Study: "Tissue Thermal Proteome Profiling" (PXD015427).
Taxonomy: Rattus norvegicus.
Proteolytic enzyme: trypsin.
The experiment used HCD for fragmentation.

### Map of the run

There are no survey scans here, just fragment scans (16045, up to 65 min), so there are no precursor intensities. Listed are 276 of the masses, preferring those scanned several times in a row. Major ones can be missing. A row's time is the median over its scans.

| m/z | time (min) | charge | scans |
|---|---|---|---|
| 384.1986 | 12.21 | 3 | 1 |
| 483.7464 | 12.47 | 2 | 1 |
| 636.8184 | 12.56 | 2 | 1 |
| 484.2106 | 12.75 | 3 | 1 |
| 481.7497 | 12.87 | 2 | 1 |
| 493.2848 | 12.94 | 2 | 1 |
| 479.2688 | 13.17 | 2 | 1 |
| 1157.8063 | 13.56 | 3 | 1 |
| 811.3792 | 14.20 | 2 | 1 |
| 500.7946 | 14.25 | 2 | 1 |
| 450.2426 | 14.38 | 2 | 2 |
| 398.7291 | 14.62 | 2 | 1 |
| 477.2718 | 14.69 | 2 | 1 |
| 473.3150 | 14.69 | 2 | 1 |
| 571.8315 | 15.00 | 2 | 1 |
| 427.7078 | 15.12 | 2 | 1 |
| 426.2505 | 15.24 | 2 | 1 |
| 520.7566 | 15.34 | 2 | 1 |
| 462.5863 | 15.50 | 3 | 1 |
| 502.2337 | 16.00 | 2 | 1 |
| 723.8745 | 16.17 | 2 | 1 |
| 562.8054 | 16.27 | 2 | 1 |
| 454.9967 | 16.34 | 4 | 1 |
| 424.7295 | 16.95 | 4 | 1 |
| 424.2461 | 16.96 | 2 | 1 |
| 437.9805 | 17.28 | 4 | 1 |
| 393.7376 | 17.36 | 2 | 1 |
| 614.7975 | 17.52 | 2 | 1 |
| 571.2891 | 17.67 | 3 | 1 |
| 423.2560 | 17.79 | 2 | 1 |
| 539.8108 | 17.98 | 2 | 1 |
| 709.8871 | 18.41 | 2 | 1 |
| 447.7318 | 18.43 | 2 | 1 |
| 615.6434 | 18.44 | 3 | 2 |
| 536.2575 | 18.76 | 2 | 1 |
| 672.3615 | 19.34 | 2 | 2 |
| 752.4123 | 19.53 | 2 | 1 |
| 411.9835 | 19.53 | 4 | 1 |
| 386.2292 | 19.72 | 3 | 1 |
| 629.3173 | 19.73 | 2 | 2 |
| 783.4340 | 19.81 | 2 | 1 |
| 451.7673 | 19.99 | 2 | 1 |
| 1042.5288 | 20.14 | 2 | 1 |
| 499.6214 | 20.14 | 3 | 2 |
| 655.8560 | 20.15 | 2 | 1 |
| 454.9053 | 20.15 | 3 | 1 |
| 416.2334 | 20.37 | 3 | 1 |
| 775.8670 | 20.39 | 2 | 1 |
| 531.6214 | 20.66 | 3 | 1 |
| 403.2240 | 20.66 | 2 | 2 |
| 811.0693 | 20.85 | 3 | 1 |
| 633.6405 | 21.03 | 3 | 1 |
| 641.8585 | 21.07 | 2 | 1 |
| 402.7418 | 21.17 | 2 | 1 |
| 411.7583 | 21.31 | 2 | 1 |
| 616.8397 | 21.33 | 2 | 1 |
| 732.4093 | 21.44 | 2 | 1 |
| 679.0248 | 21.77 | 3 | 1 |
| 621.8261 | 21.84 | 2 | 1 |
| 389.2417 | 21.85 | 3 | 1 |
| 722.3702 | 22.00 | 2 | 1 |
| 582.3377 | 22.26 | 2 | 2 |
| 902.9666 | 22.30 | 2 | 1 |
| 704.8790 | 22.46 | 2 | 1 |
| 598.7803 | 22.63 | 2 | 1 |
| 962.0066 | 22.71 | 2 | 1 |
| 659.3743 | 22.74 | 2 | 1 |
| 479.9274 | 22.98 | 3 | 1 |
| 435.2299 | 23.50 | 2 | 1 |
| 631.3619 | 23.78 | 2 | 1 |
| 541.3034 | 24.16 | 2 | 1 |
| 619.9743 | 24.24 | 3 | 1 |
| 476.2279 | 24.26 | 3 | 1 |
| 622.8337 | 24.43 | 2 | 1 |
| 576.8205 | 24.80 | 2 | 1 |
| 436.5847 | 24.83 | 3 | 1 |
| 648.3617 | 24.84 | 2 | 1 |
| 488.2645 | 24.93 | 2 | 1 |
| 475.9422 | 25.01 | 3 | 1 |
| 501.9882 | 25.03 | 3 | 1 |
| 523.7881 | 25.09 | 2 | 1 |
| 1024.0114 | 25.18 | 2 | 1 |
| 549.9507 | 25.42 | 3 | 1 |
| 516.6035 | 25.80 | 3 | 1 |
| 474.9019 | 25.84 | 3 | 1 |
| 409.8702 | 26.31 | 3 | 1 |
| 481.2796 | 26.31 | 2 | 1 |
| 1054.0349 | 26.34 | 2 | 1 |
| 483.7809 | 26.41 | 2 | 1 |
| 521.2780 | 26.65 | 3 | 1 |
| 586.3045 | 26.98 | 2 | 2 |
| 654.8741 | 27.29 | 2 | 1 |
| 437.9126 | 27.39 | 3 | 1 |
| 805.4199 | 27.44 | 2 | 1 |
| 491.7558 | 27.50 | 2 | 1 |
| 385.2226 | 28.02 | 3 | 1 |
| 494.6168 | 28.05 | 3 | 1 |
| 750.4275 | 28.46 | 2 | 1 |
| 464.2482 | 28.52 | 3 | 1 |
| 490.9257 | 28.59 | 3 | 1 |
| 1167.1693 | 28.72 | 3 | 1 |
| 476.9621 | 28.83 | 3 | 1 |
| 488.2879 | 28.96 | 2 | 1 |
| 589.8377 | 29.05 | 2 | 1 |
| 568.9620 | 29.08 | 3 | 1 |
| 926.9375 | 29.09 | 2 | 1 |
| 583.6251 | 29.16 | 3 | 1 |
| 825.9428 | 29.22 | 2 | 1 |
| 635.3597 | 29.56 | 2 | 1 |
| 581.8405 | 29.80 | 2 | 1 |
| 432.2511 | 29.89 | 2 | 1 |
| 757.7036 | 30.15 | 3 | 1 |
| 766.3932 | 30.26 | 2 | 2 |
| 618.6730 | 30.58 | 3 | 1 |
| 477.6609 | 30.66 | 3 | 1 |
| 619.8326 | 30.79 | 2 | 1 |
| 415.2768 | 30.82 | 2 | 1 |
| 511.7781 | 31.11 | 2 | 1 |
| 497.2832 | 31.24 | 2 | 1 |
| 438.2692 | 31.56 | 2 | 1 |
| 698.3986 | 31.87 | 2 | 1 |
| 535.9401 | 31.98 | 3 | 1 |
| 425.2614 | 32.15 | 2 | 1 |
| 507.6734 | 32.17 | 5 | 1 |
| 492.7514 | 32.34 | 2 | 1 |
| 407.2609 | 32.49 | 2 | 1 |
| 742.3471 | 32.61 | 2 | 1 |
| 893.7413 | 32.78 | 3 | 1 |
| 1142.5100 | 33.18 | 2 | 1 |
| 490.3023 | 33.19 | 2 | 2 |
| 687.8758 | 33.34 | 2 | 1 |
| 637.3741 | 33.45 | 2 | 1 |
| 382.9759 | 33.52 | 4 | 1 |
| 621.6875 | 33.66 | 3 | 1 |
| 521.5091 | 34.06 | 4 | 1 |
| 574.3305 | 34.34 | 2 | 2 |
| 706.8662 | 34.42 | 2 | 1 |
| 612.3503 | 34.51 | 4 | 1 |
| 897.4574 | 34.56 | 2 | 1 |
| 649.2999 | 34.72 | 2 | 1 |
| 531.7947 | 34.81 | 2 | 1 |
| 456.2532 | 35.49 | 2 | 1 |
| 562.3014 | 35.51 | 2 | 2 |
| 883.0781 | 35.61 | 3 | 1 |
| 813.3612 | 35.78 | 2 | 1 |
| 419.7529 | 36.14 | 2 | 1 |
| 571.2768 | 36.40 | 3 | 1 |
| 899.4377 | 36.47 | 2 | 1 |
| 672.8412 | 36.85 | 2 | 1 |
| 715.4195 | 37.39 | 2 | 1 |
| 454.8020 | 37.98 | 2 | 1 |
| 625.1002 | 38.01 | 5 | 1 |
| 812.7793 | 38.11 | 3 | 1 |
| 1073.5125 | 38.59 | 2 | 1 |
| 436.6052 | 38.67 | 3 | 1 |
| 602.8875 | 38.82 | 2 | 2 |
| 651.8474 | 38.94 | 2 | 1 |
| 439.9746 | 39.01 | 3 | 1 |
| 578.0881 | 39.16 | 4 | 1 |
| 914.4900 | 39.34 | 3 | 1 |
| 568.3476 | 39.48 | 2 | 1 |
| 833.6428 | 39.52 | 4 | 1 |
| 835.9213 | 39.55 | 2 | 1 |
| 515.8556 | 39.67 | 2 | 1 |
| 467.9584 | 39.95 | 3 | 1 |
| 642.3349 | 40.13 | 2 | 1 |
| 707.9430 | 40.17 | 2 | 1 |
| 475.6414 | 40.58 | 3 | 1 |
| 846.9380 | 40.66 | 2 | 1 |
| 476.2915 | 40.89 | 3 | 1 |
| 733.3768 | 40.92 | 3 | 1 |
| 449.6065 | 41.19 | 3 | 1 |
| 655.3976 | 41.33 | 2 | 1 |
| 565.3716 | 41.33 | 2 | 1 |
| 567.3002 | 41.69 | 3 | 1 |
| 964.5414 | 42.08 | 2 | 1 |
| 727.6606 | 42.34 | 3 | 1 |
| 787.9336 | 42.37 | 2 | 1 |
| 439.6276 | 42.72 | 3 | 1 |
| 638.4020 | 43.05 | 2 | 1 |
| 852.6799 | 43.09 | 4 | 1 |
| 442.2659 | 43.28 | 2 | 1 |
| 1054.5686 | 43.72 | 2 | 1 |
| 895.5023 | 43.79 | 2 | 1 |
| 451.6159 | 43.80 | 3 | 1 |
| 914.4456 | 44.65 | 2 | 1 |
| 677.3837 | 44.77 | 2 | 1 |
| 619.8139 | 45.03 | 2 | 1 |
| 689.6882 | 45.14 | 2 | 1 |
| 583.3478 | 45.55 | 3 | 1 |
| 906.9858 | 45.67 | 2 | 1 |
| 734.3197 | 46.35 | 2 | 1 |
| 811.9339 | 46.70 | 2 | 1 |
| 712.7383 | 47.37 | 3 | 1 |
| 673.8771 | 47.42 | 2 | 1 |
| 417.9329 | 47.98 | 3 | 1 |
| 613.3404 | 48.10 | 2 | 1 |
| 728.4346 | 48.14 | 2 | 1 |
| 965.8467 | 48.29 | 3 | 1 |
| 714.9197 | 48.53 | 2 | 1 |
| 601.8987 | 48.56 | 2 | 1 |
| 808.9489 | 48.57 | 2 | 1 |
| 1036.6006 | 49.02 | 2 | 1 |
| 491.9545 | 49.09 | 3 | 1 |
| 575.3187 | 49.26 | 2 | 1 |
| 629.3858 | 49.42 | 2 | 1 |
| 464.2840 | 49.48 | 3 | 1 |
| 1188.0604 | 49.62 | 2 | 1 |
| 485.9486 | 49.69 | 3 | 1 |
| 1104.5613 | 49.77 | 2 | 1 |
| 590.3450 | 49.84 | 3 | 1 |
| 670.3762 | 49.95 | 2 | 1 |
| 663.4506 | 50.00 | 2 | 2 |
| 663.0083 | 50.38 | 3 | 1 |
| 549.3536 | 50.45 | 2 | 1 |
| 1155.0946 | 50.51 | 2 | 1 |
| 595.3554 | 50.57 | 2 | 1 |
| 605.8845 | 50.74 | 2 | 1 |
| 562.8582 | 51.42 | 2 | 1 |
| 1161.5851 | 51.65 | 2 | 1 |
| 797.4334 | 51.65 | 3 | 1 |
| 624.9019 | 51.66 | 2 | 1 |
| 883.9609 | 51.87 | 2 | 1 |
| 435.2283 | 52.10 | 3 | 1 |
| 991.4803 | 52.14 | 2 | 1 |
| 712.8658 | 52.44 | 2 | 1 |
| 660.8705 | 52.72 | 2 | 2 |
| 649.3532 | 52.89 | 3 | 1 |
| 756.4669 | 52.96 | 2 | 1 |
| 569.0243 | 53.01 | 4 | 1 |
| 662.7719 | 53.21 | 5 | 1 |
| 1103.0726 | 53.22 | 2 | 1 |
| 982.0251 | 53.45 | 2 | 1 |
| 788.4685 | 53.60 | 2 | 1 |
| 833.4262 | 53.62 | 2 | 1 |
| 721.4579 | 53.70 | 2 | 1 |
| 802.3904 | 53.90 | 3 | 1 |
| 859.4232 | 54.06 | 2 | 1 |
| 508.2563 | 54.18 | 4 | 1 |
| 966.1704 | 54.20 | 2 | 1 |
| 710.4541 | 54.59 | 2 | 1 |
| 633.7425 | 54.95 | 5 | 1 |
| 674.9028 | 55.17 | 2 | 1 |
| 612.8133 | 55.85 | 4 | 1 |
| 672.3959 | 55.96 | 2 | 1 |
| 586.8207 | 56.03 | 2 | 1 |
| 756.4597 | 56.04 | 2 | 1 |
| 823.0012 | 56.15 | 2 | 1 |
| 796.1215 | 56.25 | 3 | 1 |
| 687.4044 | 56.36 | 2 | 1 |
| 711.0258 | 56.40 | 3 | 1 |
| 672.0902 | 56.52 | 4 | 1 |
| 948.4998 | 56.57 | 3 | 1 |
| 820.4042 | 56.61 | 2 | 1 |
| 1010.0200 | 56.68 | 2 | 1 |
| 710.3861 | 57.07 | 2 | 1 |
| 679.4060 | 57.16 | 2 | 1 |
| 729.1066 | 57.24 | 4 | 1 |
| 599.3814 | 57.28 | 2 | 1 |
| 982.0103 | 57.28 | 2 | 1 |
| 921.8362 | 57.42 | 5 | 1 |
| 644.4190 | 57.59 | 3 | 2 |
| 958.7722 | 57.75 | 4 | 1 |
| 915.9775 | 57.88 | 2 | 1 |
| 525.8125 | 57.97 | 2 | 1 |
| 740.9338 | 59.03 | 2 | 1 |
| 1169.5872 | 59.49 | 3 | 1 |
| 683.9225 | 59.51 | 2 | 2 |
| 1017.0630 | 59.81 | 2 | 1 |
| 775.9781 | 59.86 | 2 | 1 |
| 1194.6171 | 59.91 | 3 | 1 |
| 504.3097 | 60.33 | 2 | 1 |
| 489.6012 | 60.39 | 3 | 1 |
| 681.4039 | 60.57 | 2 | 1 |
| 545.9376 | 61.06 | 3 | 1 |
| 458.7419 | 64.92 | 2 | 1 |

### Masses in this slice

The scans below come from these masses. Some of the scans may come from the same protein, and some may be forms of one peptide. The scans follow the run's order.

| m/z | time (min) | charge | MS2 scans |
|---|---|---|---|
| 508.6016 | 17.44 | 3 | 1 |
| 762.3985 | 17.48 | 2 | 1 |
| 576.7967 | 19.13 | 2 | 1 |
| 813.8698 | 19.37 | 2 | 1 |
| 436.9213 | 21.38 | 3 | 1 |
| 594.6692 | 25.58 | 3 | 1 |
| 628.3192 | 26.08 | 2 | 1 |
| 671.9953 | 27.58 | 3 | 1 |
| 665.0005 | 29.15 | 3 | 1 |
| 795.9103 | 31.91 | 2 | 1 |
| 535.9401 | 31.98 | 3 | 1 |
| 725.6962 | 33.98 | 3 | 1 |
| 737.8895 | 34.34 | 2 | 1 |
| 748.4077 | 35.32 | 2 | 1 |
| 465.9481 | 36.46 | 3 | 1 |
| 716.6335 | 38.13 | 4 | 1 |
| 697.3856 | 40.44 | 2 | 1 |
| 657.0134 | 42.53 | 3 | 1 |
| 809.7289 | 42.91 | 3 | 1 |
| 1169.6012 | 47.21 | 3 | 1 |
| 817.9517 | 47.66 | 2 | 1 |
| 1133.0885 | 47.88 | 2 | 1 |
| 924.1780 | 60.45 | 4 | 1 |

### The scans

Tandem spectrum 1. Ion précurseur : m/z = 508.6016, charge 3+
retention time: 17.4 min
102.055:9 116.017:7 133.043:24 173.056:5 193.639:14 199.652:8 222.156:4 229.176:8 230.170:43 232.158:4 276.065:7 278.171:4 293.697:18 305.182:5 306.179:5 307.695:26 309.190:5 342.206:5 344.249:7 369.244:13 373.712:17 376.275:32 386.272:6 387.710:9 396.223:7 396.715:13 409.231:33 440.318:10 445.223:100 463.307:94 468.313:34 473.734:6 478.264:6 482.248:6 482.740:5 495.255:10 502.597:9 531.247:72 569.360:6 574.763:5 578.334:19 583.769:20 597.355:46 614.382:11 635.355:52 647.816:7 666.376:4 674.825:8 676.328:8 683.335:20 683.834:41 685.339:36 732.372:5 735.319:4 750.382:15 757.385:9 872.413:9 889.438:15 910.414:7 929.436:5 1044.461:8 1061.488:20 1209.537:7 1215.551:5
Ions assigned: 376.275 y1; 463.307 y2; 232.158 y2(2+); 578.334 y3; 635.355 y4; 750.382 y5; 910.414 y6; 386.272 b1; 193.639 b1(2+); 614.382 b3; 307.695 b3(2+); 387.710 b4(2+); 889.438 b5; 445.223 b5(2+); 473.734 b6(2+); 1061.488 b7; 531.247 b7(2+); 574.763 b8(2+); 732.372 y5-18; 468.313 b2-17; 597.355 b3-17; 757.385 b4-17; 872.413 b5-17; 929.436 b6-17; 1044.461 b7-17; 502.597 parent-18(3+); 173.056 DG internal; 276.065 C[+57.0215]D internal; 102.055 imm(E); 133.043 imm(C(cam)); 230.170 intact tag
Top candidate: [+229.1629]-RVEC[+57.0215]DGDSK[+229.1629], 0.99
Protein: TP53-binding protein 1 (Tp53bp1, F1M842)

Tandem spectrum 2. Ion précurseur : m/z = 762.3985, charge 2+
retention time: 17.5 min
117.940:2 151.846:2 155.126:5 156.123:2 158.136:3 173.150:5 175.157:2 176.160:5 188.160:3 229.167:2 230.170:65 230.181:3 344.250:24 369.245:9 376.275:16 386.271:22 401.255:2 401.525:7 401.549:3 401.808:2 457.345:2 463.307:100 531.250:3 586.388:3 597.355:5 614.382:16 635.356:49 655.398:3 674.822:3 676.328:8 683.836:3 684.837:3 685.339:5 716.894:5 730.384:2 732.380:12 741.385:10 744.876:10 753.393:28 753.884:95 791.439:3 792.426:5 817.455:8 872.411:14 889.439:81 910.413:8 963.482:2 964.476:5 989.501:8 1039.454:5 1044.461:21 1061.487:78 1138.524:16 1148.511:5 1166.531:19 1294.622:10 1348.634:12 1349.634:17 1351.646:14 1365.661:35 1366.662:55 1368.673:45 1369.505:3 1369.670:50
Same neutral mass as scan 1, in a different charge state and at about the same time. Shared peaks include scan 1's b3, b5, b7, b7(2+), y1, y2, y4 and y6.
Ions assigned: 376.275 y1; 463.307 y2; 635.356 y4; 910.413 y6; 1039.454 y7; 1138.524 y8; 386.271 b1; 614.382 b3; 889.439 b5; 1061.487 b7; 531.250 b7(2+); 1148.511 b8; 597.355 b3-17; 872.411 b5-17; 1044.461 b7-17; 457.345 a2; 586.388 a3; 753.393 parent-18(2+); 753.884 parent-17(2+); 230.170 intact tag
Top candidate: [+229.1629]-RVEC[+57.0215]DGDSK[+229.1629], 0.99
Protein: TP53-binding protein 1 (Tp53bp1, F1M842)

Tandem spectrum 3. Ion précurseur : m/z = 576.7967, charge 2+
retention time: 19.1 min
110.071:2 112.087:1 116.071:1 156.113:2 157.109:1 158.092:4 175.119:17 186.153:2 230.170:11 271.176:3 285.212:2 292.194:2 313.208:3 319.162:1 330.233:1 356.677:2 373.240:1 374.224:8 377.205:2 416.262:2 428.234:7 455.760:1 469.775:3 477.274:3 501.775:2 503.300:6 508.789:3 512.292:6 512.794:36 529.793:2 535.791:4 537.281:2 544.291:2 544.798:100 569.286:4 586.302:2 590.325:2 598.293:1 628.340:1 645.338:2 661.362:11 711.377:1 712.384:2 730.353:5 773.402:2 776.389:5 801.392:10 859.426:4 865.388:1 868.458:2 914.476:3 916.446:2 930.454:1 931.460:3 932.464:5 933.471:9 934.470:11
Ions assigned: 175.119 y1; 416.262 y4; 590.325 y6; 661.362 y7; 776.389 y8; 377.205 b1; 865.388 b7; 157.109 y1-18; 158.092 y1-17; 271.176 y2-17; 428.234 b2-64; 586.302 b4-64; 730.353 b6-64; 801.392 b7-64; 914.476 b8-64; 544.798 parent-64(2+); 112.087 imm(R-17); 230.170 intact tag
Top candidate: [+229.1629]-M[+15.9949]DASSGALR, 0.99
Protein: TP53-binding protein 1 (Tp53bp1, F1M842)

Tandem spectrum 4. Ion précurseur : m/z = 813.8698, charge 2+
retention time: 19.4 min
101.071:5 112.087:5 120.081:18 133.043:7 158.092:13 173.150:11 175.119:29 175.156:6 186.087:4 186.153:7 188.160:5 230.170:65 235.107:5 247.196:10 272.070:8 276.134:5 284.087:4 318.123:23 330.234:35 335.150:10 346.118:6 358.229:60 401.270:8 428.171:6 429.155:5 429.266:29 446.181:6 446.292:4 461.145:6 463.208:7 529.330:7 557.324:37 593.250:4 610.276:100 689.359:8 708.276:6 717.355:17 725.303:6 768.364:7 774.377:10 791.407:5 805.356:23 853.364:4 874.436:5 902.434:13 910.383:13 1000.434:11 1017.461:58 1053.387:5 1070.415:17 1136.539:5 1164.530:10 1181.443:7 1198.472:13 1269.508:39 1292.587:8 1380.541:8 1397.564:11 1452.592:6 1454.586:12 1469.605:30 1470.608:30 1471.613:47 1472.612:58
Ions assigned: 175.119 y1; 335.150 y2; 463.208 y3; 610.276 y4; 725.303 y5; 853.364 y6; 910.383 y7; 1070.415 y8; 1198.472 y9; 1269.508 y10; 358.229 b1; 429.266 b2; 557.324 b3; 717.355 b4; 774.377 b5; 902.434 b6; 1017.461 b7; 1164.530 b8; 1292.587 b9; 158.092 y1-17; 318.123 y2-17; 446.181 y3-17; 593.250 y4-17; 708.276 y5-17; 1053.387 y8-17; 1181.443 y9-17; 1000.434 b7-17; 330.234 a1; 401.270 a2; 529.330 a3; 689.359 a4; 874.436 a6; 1136.539 a8; 805.356 parent-17(2+); 186.087 GQ internal; 276.134 FQ internal; 346.118 QC[+57.0215]G internal; 461.145 C[+57.0215]GQD internal; 101.071 imm(Q); 112.087 imm(R-17); 120.081 imm(F); 133.043 imm(C(cam)); 230.170 intact tag
Top candidate: [+229.1629]-QAQC[+57.0215]GQDFQC[+57.0215]R, 0.99
Protein: Complement C8 alpha chain (C8a, D3ZWD6)

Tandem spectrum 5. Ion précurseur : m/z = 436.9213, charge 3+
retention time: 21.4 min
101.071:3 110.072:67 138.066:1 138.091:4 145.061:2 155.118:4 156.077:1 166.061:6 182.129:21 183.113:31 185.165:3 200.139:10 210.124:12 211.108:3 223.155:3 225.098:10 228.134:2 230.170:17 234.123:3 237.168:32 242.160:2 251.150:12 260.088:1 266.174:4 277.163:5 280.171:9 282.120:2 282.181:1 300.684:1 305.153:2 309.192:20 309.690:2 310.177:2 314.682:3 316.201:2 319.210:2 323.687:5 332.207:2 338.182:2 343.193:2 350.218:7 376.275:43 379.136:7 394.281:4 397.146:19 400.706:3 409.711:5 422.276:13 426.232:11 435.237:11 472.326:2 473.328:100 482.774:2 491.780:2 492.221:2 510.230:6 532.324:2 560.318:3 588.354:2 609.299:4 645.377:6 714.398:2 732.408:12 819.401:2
Ions assigned: 376.275 y1; 473.328 y2; 237.168 y2(2+); 588.354 y3; 645.377 y4; 732.408 y5; 435.237 y6(2+); 491.780 y7(2+); 228.134 b2; 314.682 y4-17(2+); 714.398 y5-18; 426.232 y6-18(2+); 482.774 y7-18(2+); 210.124 b2-18; 211.108 b2-17; 309.192 b3-18; 310.177 b3-17; 422.276 b4-18; 560.318 b5-17; 280.171 b5-18(2+); 323.687 b6-18(2+); 819.401 b8-17; 409.711 b8-18(2+); 101.071 a1; 200.139 a2; 145.061 SG internal; 223.155 IH-28 internal; 225.098 HS internal; 251.150 IH internal; 260.088 SGD internal; 282.120 HSG internal; 338.182 IHS internal; 350.218 VIH internal; 397.146 HSGD internal; 110.072 imm(H); 230.170 intact tag
Top candidate: QVVIHSGDPK[+229.1629], 0.99
Protein: Sialic acid binding Ig like lectin 1 (Siglec1, A0ABK0M248)

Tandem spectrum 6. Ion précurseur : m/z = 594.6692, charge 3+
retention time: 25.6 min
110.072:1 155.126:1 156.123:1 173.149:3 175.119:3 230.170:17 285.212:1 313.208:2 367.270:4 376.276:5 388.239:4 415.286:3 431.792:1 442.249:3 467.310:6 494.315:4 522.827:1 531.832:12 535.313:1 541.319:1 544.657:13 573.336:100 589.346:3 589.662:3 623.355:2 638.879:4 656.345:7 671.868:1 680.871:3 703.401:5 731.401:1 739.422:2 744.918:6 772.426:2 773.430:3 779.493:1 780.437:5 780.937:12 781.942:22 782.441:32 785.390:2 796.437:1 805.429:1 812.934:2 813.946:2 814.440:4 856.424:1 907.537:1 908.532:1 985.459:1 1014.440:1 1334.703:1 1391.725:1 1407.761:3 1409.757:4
Ions assigned: 376.276 y1; 367.270 y2(2+); 431.792 y3(2+); 467.310 y4(2+); 531.832 y5(2+); 589.346 y6(2+); 638.879 y7(2+); 703.401 y8(2+); 522.827 y5-18(2+); 442.249 b2-64; 541.319 b3-64; 656.345 b4-64; 785.390 b5-64; 856.424 b6-64; 573.336 parent-64(3+); 230.170 intact tag
Top candidate: [+229.1629]-M[+15.9949]EVDEAEK[+229.1629]K[+229.1629], 0.90
Protein: 26S proteasome non-ATPase regulatory subunit 1 (Psmd1, O88761)

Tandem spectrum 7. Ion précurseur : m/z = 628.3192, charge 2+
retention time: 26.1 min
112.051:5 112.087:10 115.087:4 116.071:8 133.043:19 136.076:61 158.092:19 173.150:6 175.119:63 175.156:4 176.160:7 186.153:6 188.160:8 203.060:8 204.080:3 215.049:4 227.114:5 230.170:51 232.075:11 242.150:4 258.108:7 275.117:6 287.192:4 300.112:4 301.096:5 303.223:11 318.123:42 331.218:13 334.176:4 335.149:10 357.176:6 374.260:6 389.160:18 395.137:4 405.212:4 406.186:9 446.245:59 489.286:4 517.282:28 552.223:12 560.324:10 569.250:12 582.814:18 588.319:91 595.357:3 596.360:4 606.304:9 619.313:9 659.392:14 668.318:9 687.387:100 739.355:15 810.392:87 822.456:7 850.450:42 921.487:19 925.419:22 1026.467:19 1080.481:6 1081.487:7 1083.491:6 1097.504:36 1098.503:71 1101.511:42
Ions assigned: 175.119 y1; 335.149 y2; 406.186 y3; 569.250 y4; 668.318 y5; 739.355 y6; 810.392 y7; 925.419 y8; 331.218 b1; 446.245 b2; 517.282 b3; 588.319 b4; 687.387 b5; 850.450 b6; 921.487 b7; 158.092 y1-17; 318.123 y2-17; 389.160 y3-17; 552.223 y4-17; 303.223 a1; 489.286 a3; 560.324 a4; 659.392 a5; 822.456 a6; 619.313 parent-18(2+); 204.080 AC[+57.0215]-28 internal; 232.075 AC[+57.0215] internal; 242.150 AAV internal; 258.108 DAA internal; 334.176 AVY internal; 357.176 DAAV internal; 395.137 YAC[+57.0215] internal; 405.212 AAVY internal; 112.087 imm(R-17); 133.043 imm(C(cam)); 136.076 imm(Y); 230.170 intact tag
Top candidate: [+229.1629]-TDAAVYAC[+57.0215]R, 0.99
Protein: Sialic acid binding Ig like lectin 1 (Siglec1, A0ABK0M248)

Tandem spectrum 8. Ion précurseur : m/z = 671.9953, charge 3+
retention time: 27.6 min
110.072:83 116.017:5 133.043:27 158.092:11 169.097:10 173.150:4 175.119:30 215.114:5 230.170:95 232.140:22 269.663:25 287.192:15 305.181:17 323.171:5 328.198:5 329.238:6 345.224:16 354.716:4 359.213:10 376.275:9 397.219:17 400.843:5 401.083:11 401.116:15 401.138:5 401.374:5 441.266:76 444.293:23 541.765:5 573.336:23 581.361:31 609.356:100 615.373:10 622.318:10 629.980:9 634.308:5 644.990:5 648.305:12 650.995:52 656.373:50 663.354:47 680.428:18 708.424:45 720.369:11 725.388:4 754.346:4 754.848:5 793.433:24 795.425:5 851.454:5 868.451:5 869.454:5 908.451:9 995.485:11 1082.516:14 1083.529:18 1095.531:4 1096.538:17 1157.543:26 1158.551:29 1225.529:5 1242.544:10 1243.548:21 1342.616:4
Ions assigned: 175.119 y1; 232.140 y2; 345.224 y3; 444.293 y4; 573.336 y5; 720.369 y6; 287.192 b1; 441.266 b3; 609.356 b5; 708.424 b6; 868.451 b7; 1157.543 b10; 158.092 y1-17; 215.114 y2-17; 328.198 y3-17; 656.373 y6-64; 793.433 y7-64; 995.485 y9-64; 1082.516 y10-64; 581.361 a5; 680.428 a6; 169.097 PA internal; 323.171 PGPA internal; 110.072 imm(H); 133.043 imm(C(cam)); 230.170 intact tag; 869.454 b7+i; 1158.551 b10+i
Top candidate: [+229.1629]-GPGPAVC[+57.0215]SSDHM[+15.9949]EVIGR, 0.99
Protein: Splicing regulator ARVCF (Arvcf, B4F7F3)

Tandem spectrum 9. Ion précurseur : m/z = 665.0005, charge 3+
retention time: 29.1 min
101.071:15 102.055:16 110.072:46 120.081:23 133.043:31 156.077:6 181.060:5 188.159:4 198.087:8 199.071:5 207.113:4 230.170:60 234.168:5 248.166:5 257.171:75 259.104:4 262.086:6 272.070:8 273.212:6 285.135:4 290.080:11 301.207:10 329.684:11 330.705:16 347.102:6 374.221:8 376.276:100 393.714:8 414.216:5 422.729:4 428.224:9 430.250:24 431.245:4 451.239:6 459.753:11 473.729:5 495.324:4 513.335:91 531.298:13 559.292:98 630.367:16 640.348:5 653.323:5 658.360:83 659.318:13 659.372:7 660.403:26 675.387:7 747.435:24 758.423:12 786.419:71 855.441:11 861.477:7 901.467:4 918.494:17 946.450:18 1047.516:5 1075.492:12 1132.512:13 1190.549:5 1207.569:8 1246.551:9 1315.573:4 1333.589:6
Ions assigned: 376.276 y1; 513.335 y2; 257.171 y2(2+); 660.403 y3; 330.705 y3(2+); 747.435 y4; 374.221 y4(2+); 861.477 y5; 431.245 y5(2+); 918.494 y6; 459.753 y6(2+); 1207.569 y8; 301.207 b1; 430.250 b2; 559.292 b3; 658.360 b4; 786.419 b5; 946.450 b6; 1075.492 b7; 1132.512 b8; 1246.551 b9; 1333.589 b10; 495.324 y2-18; 422.729 y5-17(2+); 901.467 y6-17; 451.239 y6-17(2+); 1190.549 y8-17; 640.348 b4-18; 1315.573 b10-18; 273.212 a1; 531.298 a3; 630.367 a4; 758.423 a5; 659.318 parent-17(3+); 259.104 GNS internal; 262.086 C[+57.0215]E-28 internal; 272.070 C[+57.0215]E-18 internal; 285.135 FH internal; 290.080 C[+57.0215]E internal; 347.102 C[+57.0215]EG internal; 101.071 imm(Q); 102.055 imm(E); 110.072 imm(H); 120.081 imm(F); 133.043 imm(C(cam)); 230.170 intact tag
Top candidate: [+229.1629]-AEEVQC[+57.0215]EGNSFHK[+229.1629], 0.99
Protein: Cysteine and glycine-rich protein 1 (Csrp1, P47875)

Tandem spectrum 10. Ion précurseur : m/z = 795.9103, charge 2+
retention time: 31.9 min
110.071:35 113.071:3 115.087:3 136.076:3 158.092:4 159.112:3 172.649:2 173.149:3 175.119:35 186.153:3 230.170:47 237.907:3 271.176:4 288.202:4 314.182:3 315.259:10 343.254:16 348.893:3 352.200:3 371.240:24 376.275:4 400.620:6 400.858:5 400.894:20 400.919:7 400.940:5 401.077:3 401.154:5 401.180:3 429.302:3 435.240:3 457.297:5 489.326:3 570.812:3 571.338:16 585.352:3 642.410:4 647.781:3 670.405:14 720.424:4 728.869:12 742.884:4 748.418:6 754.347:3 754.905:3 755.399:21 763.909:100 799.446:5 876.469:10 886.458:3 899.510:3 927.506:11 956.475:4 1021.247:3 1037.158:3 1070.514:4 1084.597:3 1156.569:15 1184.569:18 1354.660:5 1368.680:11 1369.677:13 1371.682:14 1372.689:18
Ions assigned: 175.119 y1; 288.202 y2; 435.240 y3; 343.254 b1; 457.297 b2; 571.338 b3; 670.405 b4; 799.446 b5; 927.506 b6; 1156.569 b8; 158.092 y1-17; 271.176 y2-17; 371.240 y3-64; 956.475 y8-64; 1070.514 y9-64; 1184.569 y10-64; 315.259 a1; 429.302 a2; 642.410 a4; 899.510 a6; 763.909 parent-64(2+); 230.170 intact tag
Top candidate: [+229.1629]-INNVEQNDM[+15.9949]LR, 0.99
Protein: Sodium/hydrogen exchanger (Slc9a7, A0ABK0LXD6)

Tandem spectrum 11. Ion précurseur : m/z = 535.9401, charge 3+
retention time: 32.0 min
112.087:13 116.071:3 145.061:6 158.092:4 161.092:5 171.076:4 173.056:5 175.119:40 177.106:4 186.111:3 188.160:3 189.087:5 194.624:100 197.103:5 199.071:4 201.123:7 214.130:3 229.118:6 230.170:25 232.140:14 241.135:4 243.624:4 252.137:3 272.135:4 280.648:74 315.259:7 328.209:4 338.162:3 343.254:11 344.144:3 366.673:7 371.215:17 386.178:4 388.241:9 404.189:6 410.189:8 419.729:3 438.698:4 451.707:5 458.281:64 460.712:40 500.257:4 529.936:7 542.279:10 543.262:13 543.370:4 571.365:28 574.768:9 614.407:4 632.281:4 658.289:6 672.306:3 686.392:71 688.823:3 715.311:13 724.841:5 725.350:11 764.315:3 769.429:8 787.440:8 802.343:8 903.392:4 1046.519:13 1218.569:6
Ions assigned: 175.119 y1; 388.241 y3; 194.624 y3(2+); 252.137 y4(2+); 280.648 y5(2+); 338.162 y6(2+); 366.673 y7(2+); 410.189 y8(2+); 460.712 y9(2+); 574.768 y11(2+); 632.281 y12(2+); 343.254 b1; 458.281 b2; 571.365 b3; 686.392 b4; 787.440 b5; 1046.519 b8; 1218.569 b10; 158.092 y1-17; 371.215 y3-17; 186.111 y3-17(2+); 243.624 y4-17(2+); 542.279 y5-18; 543.262 y5-17; 272.135 y5-17(2+); 658.289 y6-17; 715.311 y7-17; 802.343 y8-17; 903.392 y9-17; 451.707 y9-18(2+); 769.429 b5-18; 315.259 a1; 543.370 a3; 529.936 parent-18(3+); 145.061 SG internal; 161.092 TS-28 internal; 171.076 TS-18 internal; 173.056 GD internal; 189.087 TS internal; 201.123 DL-28 internal; 214.130 GR internal; 229.118 DL internal; 344.144 DLD internal; 386.178 GDGR internal; 112.087 imm(R-17); 230.170 intact tag
Top candidate: [+229.1629]-LDLDTSGDGDGRR, 0.99
Protein: Sialic acid binding Ig like lectin 1 (Siglec1, A0ABK0M248)

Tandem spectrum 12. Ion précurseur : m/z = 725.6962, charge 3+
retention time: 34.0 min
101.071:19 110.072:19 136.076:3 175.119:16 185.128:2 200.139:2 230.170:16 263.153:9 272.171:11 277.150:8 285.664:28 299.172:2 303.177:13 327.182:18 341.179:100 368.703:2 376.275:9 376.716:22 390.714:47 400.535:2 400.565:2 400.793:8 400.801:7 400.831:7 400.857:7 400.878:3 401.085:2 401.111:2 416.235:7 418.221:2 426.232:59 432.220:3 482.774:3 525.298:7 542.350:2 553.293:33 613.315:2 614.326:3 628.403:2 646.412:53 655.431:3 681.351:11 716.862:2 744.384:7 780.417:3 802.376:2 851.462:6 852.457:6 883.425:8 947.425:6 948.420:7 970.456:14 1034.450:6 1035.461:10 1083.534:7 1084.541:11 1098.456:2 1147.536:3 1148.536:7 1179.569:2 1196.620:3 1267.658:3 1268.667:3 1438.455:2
Ions assigned: 175.119 y1; 303.177 y2; 432.220 y3; 1098.456 y9; 416.235 b2; 553.293 b3; 277.150 b3(2+); 681.351 b4; 341.179 b4(2+); 780.417 b5; 390.714 b5(2+); 851.462 b6; 426.232 b6(2+); 482.774 b7(2+); 614.326 y5-64; 947.425 y8-64; 1034.450 y9-64; 1147.536 y10-64; 525.298 a3; 185.128 AL internal; 299.172 QVA internal; 101.071 imm(Q); 110.072 imm(H); 230.170 intact tag
Top candidate: [+229.1629]-EGHQVALLSGEM[+15.9949]M[+15.9949]VEQR, 0.99
Protein: RNA helicase (Ddx19b, A0A8I6GAE6)

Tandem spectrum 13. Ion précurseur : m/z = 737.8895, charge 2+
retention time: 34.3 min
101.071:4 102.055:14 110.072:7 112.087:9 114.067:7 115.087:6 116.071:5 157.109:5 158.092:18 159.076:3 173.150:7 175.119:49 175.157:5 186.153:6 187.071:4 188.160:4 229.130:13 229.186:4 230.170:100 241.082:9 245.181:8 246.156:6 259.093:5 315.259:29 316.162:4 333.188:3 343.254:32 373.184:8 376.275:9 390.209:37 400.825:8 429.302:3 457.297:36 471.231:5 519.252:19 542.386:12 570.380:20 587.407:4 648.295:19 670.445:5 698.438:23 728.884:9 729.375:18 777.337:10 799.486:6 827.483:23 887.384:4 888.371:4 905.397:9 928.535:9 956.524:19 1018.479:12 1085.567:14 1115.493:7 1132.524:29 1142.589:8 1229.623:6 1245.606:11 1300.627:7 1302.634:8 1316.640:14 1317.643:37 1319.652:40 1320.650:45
Ions assigned: 175.119 y1; 246.156 y2; 333.188 y3; 390.209 y4; 519.252 y5; 648.295 y6; 777.337 y7; 905.397 y8; 1018.479 y9; 1132.524 y10; 343.254 b1; 457.297 b2; 570.380 b3; 698.438 b4; 827.483 b5; 956.524 b6; 1085.567 b7; 1142.589 b8; 1229.623 b9; 157.109 y1-18; 158.092 y1-17; 229.130 y2-17; 316.162 y3-17; 373.184 y4-17; 887.384 y8-18; 888.371 y8-17; 1115.493 y10-17; 315.259 a1; 429.302 a2; 542.386 a3; 670.445 a4; 799.486 a5; 928.535 a6; 728.884 parent-18(2+); 729.375 parent-17(2+); 159.076 SA internal; 187.071 EG internal; 241.082 EE-18 internal; 259.093 EE internal; 101.071 imm(Q); 102.055 imm(E); 112.087 imm(R-17); 230.170 intact tag
Top candidate: [+229.1629]-LNLQEEEGSAR, 0.99
Protein: Ankyrin-3 (Ank3, O70511)

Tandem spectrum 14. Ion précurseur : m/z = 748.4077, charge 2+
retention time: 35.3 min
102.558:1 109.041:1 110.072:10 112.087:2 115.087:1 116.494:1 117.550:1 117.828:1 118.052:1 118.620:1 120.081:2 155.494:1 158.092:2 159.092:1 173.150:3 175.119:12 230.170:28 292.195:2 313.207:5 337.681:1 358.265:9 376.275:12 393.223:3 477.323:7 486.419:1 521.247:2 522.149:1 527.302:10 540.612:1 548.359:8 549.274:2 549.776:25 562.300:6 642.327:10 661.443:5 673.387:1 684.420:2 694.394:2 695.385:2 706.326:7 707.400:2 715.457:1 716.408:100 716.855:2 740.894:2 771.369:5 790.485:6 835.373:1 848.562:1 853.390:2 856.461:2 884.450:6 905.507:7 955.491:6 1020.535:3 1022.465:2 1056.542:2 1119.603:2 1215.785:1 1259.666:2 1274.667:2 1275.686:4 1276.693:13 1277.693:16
Ions assigned: 376.275 y1; 477.323 y2; 548.359 y3; 661.443 y4; 790.485 y5; 905.507 y6; 1020.535 y7; 1119.603 y8; 706.326 b4; 835.373 b5; 358.265 y1-18; 527.302 b3-64; 642.327 b4-64; 771.369 b5-64; 884.450 b6-64; 955.491 b7-64; 1056.542 b8-64; 716.408 parent-64(2+); 230.170 intact tag
Top candidate: [+229.1629]-M[+15.9949]VDDELATK[+229.1629], 0.99
Protein: Ac1164 (Pdhx, Q7TQ85)

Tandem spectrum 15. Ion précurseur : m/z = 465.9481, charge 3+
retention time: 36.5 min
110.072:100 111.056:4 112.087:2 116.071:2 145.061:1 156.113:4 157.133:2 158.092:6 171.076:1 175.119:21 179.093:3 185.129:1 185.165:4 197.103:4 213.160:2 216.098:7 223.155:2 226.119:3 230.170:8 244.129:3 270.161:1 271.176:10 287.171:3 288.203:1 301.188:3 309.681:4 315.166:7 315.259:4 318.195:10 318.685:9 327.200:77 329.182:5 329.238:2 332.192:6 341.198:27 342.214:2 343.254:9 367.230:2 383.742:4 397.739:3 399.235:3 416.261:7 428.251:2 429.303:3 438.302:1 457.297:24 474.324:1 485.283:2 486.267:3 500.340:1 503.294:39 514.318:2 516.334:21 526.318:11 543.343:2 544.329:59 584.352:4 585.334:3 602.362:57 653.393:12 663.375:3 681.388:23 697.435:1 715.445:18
Ions assigned: 175.119 y1; 288.203 y2; 416.261 y4; 503.294 y5; 602.362 y6; 715.445 y7; 343.254 b1; 457.297 b2; 544.329 b3; 681.388 b4; 341.198 b4(2+); 397.739 b5(2+); 158.092 y1-17; 271.176 y2-17; 342.214 y3-17; 399.235 y4-17; 485.283 y5-18; 486.267 y5-17; 584.352 y6-18; 585.334 y6-17; 697.435 y7-18; 526.318 b3-18; 663.375 b4-18; 332.192 b4-18(2+); 315.259 a1; 429.303 a2; 516.334 a3; 653.393 a4; 145.061 SG internal; 157.133 AI-28 internal; 185.129 AI internal; 185.165 IV-28 internal; 213.160 IV internal; 216.098 SGA internal; 226.119 VSG-18 internal; 244.129 VSG internal; 315.166 VSGA internal; 329.182 SGAI internal; 110.072 imm(H); 112.087 imm(R-17); 230.170 intact tag
Top candidate: [+229.1629]-LNSHIVSGAIR, 0.99
Protein: Adhesion G protein-coupled receptor E4 (Adgre4, A0ABK0LLS8)

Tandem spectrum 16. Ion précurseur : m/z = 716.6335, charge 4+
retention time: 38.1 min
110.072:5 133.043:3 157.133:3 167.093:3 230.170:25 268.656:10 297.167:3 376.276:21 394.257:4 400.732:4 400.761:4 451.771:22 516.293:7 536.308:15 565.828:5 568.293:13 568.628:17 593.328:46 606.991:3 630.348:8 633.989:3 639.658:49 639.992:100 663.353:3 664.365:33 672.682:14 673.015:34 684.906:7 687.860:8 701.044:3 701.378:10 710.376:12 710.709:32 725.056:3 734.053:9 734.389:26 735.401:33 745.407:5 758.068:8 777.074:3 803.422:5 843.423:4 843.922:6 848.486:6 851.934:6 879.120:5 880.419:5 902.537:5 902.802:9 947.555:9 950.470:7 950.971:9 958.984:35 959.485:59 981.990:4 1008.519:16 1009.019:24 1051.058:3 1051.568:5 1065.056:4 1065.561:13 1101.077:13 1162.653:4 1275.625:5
Ions assigned: 376.276 y1; 536.308 y2; 268.656 y2(2+); 593.328 y3; 297.167 y3(2+); 664.365 y4; 735.401 y5; 848.486 y6; 947.555 y7; 745.407 y12(2+); 394.257 b3(2+); 902.537 b4; 451.771 b4(2+); 516.293 b5(2+); 565.828 b6(2+); 630.348 b7(2+); 687.860 b8(2+); 851.934 b11(2+); 568.293 b11(3+); 958.984 b13(2+); 639.658 b13(3+); 1008.519 b14(2+); 672.682 b14(3+); 1065.056 b15(2+); 710.376 b15(3+); 734.053 b16(3+); 843.423 b11-17(2+); 950.470 b13-17(2+); 133.043 imm(C(cam)); 230.170 intact tag; 568.628 b11(3+)+i; 639.992 b13(3+)+i; 673.015 b14(3+)+i; 843.922 b11-17(2+)+i; 950.971 b13-17(2+)+i; 959.485 b13(2+)+i; 1009.019 b14(2+)+i
Top candidate: [+229.1629]-AK[+229.1629]EDEVEDRGDVDVLAAGC[+57.0215]K[+229.1629], 0.99
Protein: TP53-binding protein 1 (Tp53bp1, F1M842)

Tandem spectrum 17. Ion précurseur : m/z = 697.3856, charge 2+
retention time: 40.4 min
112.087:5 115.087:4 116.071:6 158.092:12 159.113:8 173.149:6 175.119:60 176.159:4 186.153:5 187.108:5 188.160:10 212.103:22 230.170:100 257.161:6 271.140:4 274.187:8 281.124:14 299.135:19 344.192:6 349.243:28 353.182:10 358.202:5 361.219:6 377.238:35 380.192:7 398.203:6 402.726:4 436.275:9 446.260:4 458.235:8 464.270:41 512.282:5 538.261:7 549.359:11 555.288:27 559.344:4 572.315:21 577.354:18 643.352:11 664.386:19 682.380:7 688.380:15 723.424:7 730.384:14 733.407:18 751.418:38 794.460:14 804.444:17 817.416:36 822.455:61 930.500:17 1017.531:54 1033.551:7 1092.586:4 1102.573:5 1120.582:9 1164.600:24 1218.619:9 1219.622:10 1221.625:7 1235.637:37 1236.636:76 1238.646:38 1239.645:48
Ions assigned: 175.119 y1; 274.187 y2; 361.219 y3; 572.315 y5; 643.352 y6; 730.384 y7; 817.416 y8; 930.500 y9; 1017.531 y10; 377.238 b1; 464.270 b2; 577.354 b3; 664.386 b4; 751.418 b5; 822.455 b6; 1033.551 b8; 1120.582 b9; 158.092 y1-17; 257.161 y2-17; 344.192 y3-17; 458.235 y4-17; 555.288 y5-17; 446.260 b2-18; 559.344 b3-18; 733.407 b5-18; 804.444 b6-18; 1102.573 b9-18; 349.243 a1; 436.275 a2; 549.359 a3; 723.424 a5; 794.460 a6; 1092.586 a9; 688.380 parent-18(2+); 159.113 SV-28 internal; 187.108 SV internal; 212.103 PN internal; 281.124 PNS-18 internal; 299.135 PNS internal; 398.203 PNSV internal; 112.087 imm(R-17); 230.170 intact tag
Top candidate: [+229.1629]-FSISSAPNSVR, 0.99
Protein: Sialic acid binding Ig like lectin 1 (Siglec1, A0ABK0M248)

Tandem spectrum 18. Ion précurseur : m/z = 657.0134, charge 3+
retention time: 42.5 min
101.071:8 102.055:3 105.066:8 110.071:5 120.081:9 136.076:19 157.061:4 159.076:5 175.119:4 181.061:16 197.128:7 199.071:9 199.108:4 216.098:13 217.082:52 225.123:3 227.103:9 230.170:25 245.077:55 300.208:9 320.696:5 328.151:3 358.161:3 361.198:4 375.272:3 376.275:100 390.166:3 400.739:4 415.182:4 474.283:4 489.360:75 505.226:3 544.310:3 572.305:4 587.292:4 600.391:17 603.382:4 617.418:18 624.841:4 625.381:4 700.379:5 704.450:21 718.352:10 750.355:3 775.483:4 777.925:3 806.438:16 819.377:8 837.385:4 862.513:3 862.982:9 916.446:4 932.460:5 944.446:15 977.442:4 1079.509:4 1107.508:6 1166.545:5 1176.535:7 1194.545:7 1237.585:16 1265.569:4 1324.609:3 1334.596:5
Ions assigned: 376.275 y1; 489.360 y2; 617.418 y3; 704.450 y4; 775.483 y5; 862.513 y6; 777.925 y11(2+); 806.438 y12(2+); 862.982 y13(2+); 245.077 b2; 358.161 b3; 415.182 b4; 718.352 b6; 944.446 b8; 1107.508 b9; 1194.545 b10; 1265.569 b11; 600.391 y3-17; 1176.535 b10-18; 1334.596 b12-18; 217.082 a2; 916.446 a8; 1079.509 a9; 1166.545 a10; 1237.585 a11; 159.076 SA internal; 199.108 PE-28 internal; 216.098 SQ internal; 227.103 PE internal; 361.198 GFR internal; 390.166 PEY internal; 474.283 LGFR internal; 101.071 imm(Q); 102.055 imm(E); 120.081 imm(F); 136.076 imm(Y); 230.170 intact tag
Top candidate: DELGFRPEYSASQLK[+229.1629], 0.99
Protein: Poly [ADP-ribose] polymerase 1 (Parp1, P27008)

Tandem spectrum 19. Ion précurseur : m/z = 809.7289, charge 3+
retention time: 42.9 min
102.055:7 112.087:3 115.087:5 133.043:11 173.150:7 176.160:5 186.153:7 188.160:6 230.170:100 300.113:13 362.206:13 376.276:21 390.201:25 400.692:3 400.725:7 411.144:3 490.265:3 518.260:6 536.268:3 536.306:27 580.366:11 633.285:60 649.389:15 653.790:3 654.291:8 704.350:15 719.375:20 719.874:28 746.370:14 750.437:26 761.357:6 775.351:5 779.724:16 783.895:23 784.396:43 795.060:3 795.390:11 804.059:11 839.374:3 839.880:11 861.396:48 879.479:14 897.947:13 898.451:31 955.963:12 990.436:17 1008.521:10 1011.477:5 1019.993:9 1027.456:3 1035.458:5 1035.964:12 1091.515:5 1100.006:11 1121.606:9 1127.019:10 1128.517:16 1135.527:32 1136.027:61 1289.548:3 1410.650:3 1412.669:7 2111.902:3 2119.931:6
Ions assigned: 376.276 y1; 536.306 y2; 649.389 y3; 750.437 y4; 879.479 y5; 1008.521 y6; 1121.606 y7; 719.375 y9(2+); 783.895 y10(2+); 897.947 y12(2+); 390.201 b1; 518.260 b2; 633.285 b3; 746.370 b4; 861.396 b5; 990.436 b6; 653.790 b8(2+); 839.374 b11(2+); 1289.548 b8-17; 362.206 a1; 490.265 a2; 804.059 parent-17(3+); 102.055 imm(E); 112.087 imm(R-17); 133.043 imm(C(cam)); 230.170 intact tag; 719.874 y9(2+)+i; 784.396 y10(2+)+i
Top candidate: [+229.1629]-C[+57.0215]QDIDEC[+57.0215]RLEETLC[+57.0215]K[+229.1629], 0.99
Protein: Adhesion G protein-coupled receptor E4 (Adgre4, A0ABK0LLS8)

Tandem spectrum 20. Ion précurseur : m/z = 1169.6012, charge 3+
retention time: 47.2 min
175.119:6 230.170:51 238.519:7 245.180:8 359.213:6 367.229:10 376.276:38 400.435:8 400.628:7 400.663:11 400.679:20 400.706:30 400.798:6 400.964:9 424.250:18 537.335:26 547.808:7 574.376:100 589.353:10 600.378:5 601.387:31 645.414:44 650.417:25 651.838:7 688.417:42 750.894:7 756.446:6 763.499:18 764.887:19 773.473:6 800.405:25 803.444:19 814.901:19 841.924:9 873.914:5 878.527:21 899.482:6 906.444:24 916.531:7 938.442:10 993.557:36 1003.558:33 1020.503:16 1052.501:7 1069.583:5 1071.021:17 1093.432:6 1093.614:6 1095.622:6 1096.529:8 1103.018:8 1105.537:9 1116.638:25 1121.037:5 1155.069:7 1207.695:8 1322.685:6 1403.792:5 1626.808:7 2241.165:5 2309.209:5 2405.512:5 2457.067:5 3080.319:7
Ions assigned: 376.276 y1; 601.387 y3; 688.417 y4; 803.444 y5; 916.531 y6; 1003.558 y7; 1116.638 y8; 1403.792 y11; 359.213 b1; 651.838 b7(2+); 764.887 b9(2+); 800.405 b10(2+); 873.914 b11(2+); 938.442 b12(2+); 1052.501 b14(2+); 1103.018 b15(2+); 230.170 intact tag
Top candidate: [+229.1629]-EAPK[+229.1629]EEC[+57.0215]PEAM[+15.9949]EVETSVISIDSPQK[+229.1629], 0.99
Protein: TP53-binding protein 1 (Tp53bp1, F1M842)

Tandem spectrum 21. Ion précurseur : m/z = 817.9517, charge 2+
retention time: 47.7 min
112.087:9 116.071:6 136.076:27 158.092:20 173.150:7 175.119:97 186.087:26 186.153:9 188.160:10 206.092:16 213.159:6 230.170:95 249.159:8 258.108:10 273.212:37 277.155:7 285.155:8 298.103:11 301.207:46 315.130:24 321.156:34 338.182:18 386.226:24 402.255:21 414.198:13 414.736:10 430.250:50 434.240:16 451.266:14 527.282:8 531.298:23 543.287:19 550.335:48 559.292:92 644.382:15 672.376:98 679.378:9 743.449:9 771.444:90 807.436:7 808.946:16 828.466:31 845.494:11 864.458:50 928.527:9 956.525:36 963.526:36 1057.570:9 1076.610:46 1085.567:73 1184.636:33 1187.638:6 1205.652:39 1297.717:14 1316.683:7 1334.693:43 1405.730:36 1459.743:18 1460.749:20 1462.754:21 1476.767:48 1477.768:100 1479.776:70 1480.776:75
Ions assigned: 175.119 y1; 338.182 y2; 451.266 y3; 550.335 y4; 679.378 y5; 807.436 y6; 864.458 y7; 963.526 y8; 1076.610 y9; 1205.652 y10; 1334.693 y11; 301.207 b1; 430.250 b2; 559.292 b3; 672.376 b4; 771.444 b5; 828.466 b6; 956.525 b7; 1085.567 b8; 1184.636 b9; 1297.717 b10; 158.092 y1-17; 321.156 y2-17; 434.240 y3-17; 1187.638 y10-18; 1316.683 y11-18; 273.212 a1; 402.255 a2; 531.298 a3; 644.382 a4; 743.449 a5; 928.527 a7; 1057.570 a8; 808.946 parent-18(2+); 186.087 GQ internal; 213.159 LV internal; 249.159 LY-28 internal; 258.108 QE internal; 277.155 LY internal; 285.155 VGQ internal; 315.130 GQE internal; 414.198 VGQE internal; 112.087 imm(R-17); 136.076 imm(Y); 230.170 intact tag
Top candidate: [+229.1629]-AEELVGQEVLYR, 0.99
Protein: Phospholipase A and acyltransferase 3 (Plaat3, P53817)

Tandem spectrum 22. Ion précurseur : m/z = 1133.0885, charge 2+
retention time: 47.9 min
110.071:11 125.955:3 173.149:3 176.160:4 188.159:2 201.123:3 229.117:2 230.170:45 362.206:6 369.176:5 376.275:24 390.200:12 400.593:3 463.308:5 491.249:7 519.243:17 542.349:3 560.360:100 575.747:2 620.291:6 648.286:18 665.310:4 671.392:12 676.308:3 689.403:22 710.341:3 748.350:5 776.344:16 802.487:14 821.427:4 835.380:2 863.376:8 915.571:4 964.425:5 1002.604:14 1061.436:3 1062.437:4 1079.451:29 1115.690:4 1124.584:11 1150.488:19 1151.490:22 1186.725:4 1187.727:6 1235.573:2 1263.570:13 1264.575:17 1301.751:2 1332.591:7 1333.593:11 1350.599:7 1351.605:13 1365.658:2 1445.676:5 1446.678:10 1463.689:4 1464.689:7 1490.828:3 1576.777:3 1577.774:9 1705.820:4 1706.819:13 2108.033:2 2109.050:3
Ions assigned: 376.275 y1; 463.308 y2; 560.360 y3; 689.403 y4; 802.487 y5; 915.571 y6; 1002.604 y7; 1115.690 y8; 1186.725 y9; 1301.751 y10; 390.200 b1; 519.243 b2; 648.286 b3; 776.344 b4; 863.376 b5; 964.425 b6; 1079.451 b7; 1150.488 b8; 1263.570 b9; 1350.599 b10; 1463.689 b11; 1576.777 b12; 1705.820 b13; 542.349 y3-18; 671.392 y4-18; 1061.436 b7-18; 1332.591 b10-18; 1445.676 b11-18; 362.206 a1; 491.249 a2; 620.291 a3; 748.350 a4; 835.380 a5; 1235.573 a9; 1124.584 parent-17(2+); 201.123 IS internal; 230.170 intact tag; 1062.437 b7-18+i; 1151.490 b8+i; 1264.575 b9+i; 1333.593 b10-18+i
Top candidate: [+229.1629]-C[+57.0215]EEQSTDAISIIEPSK[+229.1629], 0.99
Protein: TP53-binding protein 1 (Tp53bp1, F1M842)

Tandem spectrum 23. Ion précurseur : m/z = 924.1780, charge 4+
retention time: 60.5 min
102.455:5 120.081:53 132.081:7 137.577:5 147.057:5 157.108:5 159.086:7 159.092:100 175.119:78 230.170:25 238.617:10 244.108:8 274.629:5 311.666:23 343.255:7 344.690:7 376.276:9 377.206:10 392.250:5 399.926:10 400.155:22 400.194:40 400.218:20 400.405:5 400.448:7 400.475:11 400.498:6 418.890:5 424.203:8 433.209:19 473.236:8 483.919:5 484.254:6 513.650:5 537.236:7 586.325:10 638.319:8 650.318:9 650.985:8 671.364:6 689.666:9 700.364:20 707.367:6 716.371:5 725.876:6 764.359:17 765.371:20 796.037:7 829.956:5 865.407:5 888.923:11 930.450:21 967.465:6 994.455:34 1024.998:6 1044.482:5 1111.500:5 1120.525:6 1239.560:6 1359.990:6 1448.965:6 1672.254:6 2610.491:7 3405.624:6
Ions assigned: 175.119 y1; 344.690 y5(2+); 483.919 y11(3+); 650.985 y16(3+); 377.206 b1; 537.236 b2; 650.318 b3; 764.359 b4; 865.407 b5; 994.455 b6; 157.108 y1-18; 716.371 y11-18(2+); 967.465 y16-17(2+); 473.236 b2-64; 586.325 b3-64; 700.364 b4-64; 930.450 b6-64; 244.108 WG internal; 120.081 imm(F); 159.092 imm(W); 230.170 intact tag; 484.254 y11(3+)+i
Top candidate: [+229.1629]-M[+15.9949]C[+57.0215]INTEWGAFGDDGSLEDIRTEFDRELDR selected as M+1, 0.90
Protein: Hexokinase-1 (Hk1, P05708)

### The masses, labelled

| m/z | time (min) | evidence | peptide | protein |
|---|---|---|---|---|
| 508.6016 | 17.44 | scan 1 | [+229.1629]-RVEC[+57.0215]DGDSK[+229.1629] | Tp53bp1 |
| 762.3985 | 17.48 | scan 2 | [+229.1629]-RVEC[+57.0215]DGDSK[+229.1629] | Tp53bp1 |
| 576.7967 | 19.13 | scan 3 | [+229.1629]-M[+15.9949]DASSGALR | Tp53bp1 |
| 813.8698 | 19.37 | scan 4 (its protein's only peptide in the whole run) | [+229.1629]-QAQC[+57.0215]GQDFQC[+57.0215]R | C8a (rests on one peptide) |
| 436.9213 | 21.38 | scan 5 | QVVIHSGDPK[+229.1629] | Siglec1 |
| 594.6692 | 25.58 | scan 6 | [+229.1629]-M[+15.9949]EVDEAEK[+229.1629]K[+229.1629] | Psmd1 |
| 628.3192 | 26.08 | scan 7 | [+229.1629]-TDAAVYAC[+57.0215]R | Siglec1 |
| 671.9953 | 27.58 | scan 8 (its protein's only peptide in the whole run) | [+229.1629]-GPGPAVC[+57.0215]SSDHM[+15.9949]EVIGR | Arvcf (rests on one peptide) |
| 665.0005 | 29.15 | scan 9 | [+229.1629]-AEEVQC[+57.0215]EGNSFHK[+229.1629] | Csrp1 |
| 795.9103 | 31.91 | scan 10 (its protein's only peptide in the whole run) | [+229.1629]-INNVEQNDM[+15.9949]LR | Slc9a7 (rests on one peptide) |
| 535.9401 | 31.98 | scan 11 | [+229.1629]-LDLDTSGDGDGRR | Siglec1 |
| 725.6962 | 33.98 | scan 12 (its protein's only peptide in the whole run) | [+229.1629]-EGHQVALLSGEM[+15.9949]M[+15.9949]VEQR | Ddx19b (rests on one peptide) |
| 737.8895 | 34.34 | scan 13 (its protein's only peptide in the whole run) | [+229.1629]-LNLQEEEGSAR | Ank3 (rests on one peptide) |
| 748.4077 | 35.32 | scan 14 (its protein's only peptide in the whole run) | [+229.1629]-M[+15.9949]VDDELATK[+229.1629] | Pdhx (rests on one peptide) |
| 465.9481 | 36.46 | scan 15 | [+229.1629]-LNSHIVSGAIR | Adgre4 |
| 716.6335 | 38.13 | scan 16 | [+229.1629]-AK[+229.1629]EDEVEDRGDVDVLAAGC[+57.0215]K[+229.1629] | Tp53bp1 |
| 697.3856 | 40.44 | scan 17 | [+229.1629]-FSISSAPNSVR | Siglec1 |
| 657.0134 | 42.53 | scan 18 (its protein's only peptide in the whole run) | DELGFRPEYSASQLK[+229.1629] | Parp1 (rests on one peptide) |
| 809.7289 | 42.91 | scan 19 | [+229.1629]-C[+57.0215]QDIDEC[+57.0215]RLEETLC[+57.0215]K[+229.1629] | Adgre4 |
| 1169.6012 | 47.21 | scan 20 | [+229.1629]-EAPK[+229.1629]EEC[+57.0215]PEAM[+15.9949]EVETSVISIDSPQK[+229.1629] | Tp53bp1 |
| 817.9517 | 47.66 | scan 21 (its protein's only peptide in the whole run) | [+229.1629]-AEELVGQEVLYR | Plaat3 (rests on one peptide) |
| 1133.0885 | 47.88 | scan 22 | [+229.1629]-C[+57.0215]EEQSTDAISIIEPSK[+229.1629] | Tp53bp1 |
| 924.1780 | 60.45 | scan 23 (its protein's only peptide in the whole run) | [+229.1629]-M[+15.9949]C[+57.0215]INTEWGAFGDDGSLEDIRTEFDRELDR selected as M+1 | Hk1 (rests on one peptide) |

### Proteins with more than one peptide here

- Scans 1, 2, 3, 16, 20 and 22: 5 peptides of TP53-binding protein 1 (Tp53bp1, F1M842). These scans cover residues 224-239, 587-606, 707-731, 810-818 and 1450-1458 of its 1972 residues.
- Scans 5, 7, 11 and 17: 4 peptides of Sialic acid binding Ig like lectin 1 (Siglec1, A0ABK0M248). These scans cover residues 68-77, 466-476, 608-620 and 763-771 of its 1700 residues.
- Scans 15 and 19: 2 peptides of Adhesion G protein-coupled receptor E4 (Adgre4, A0ABK0LLS8). These scans cover residues 77-91 and 254-264 of its 685 residues.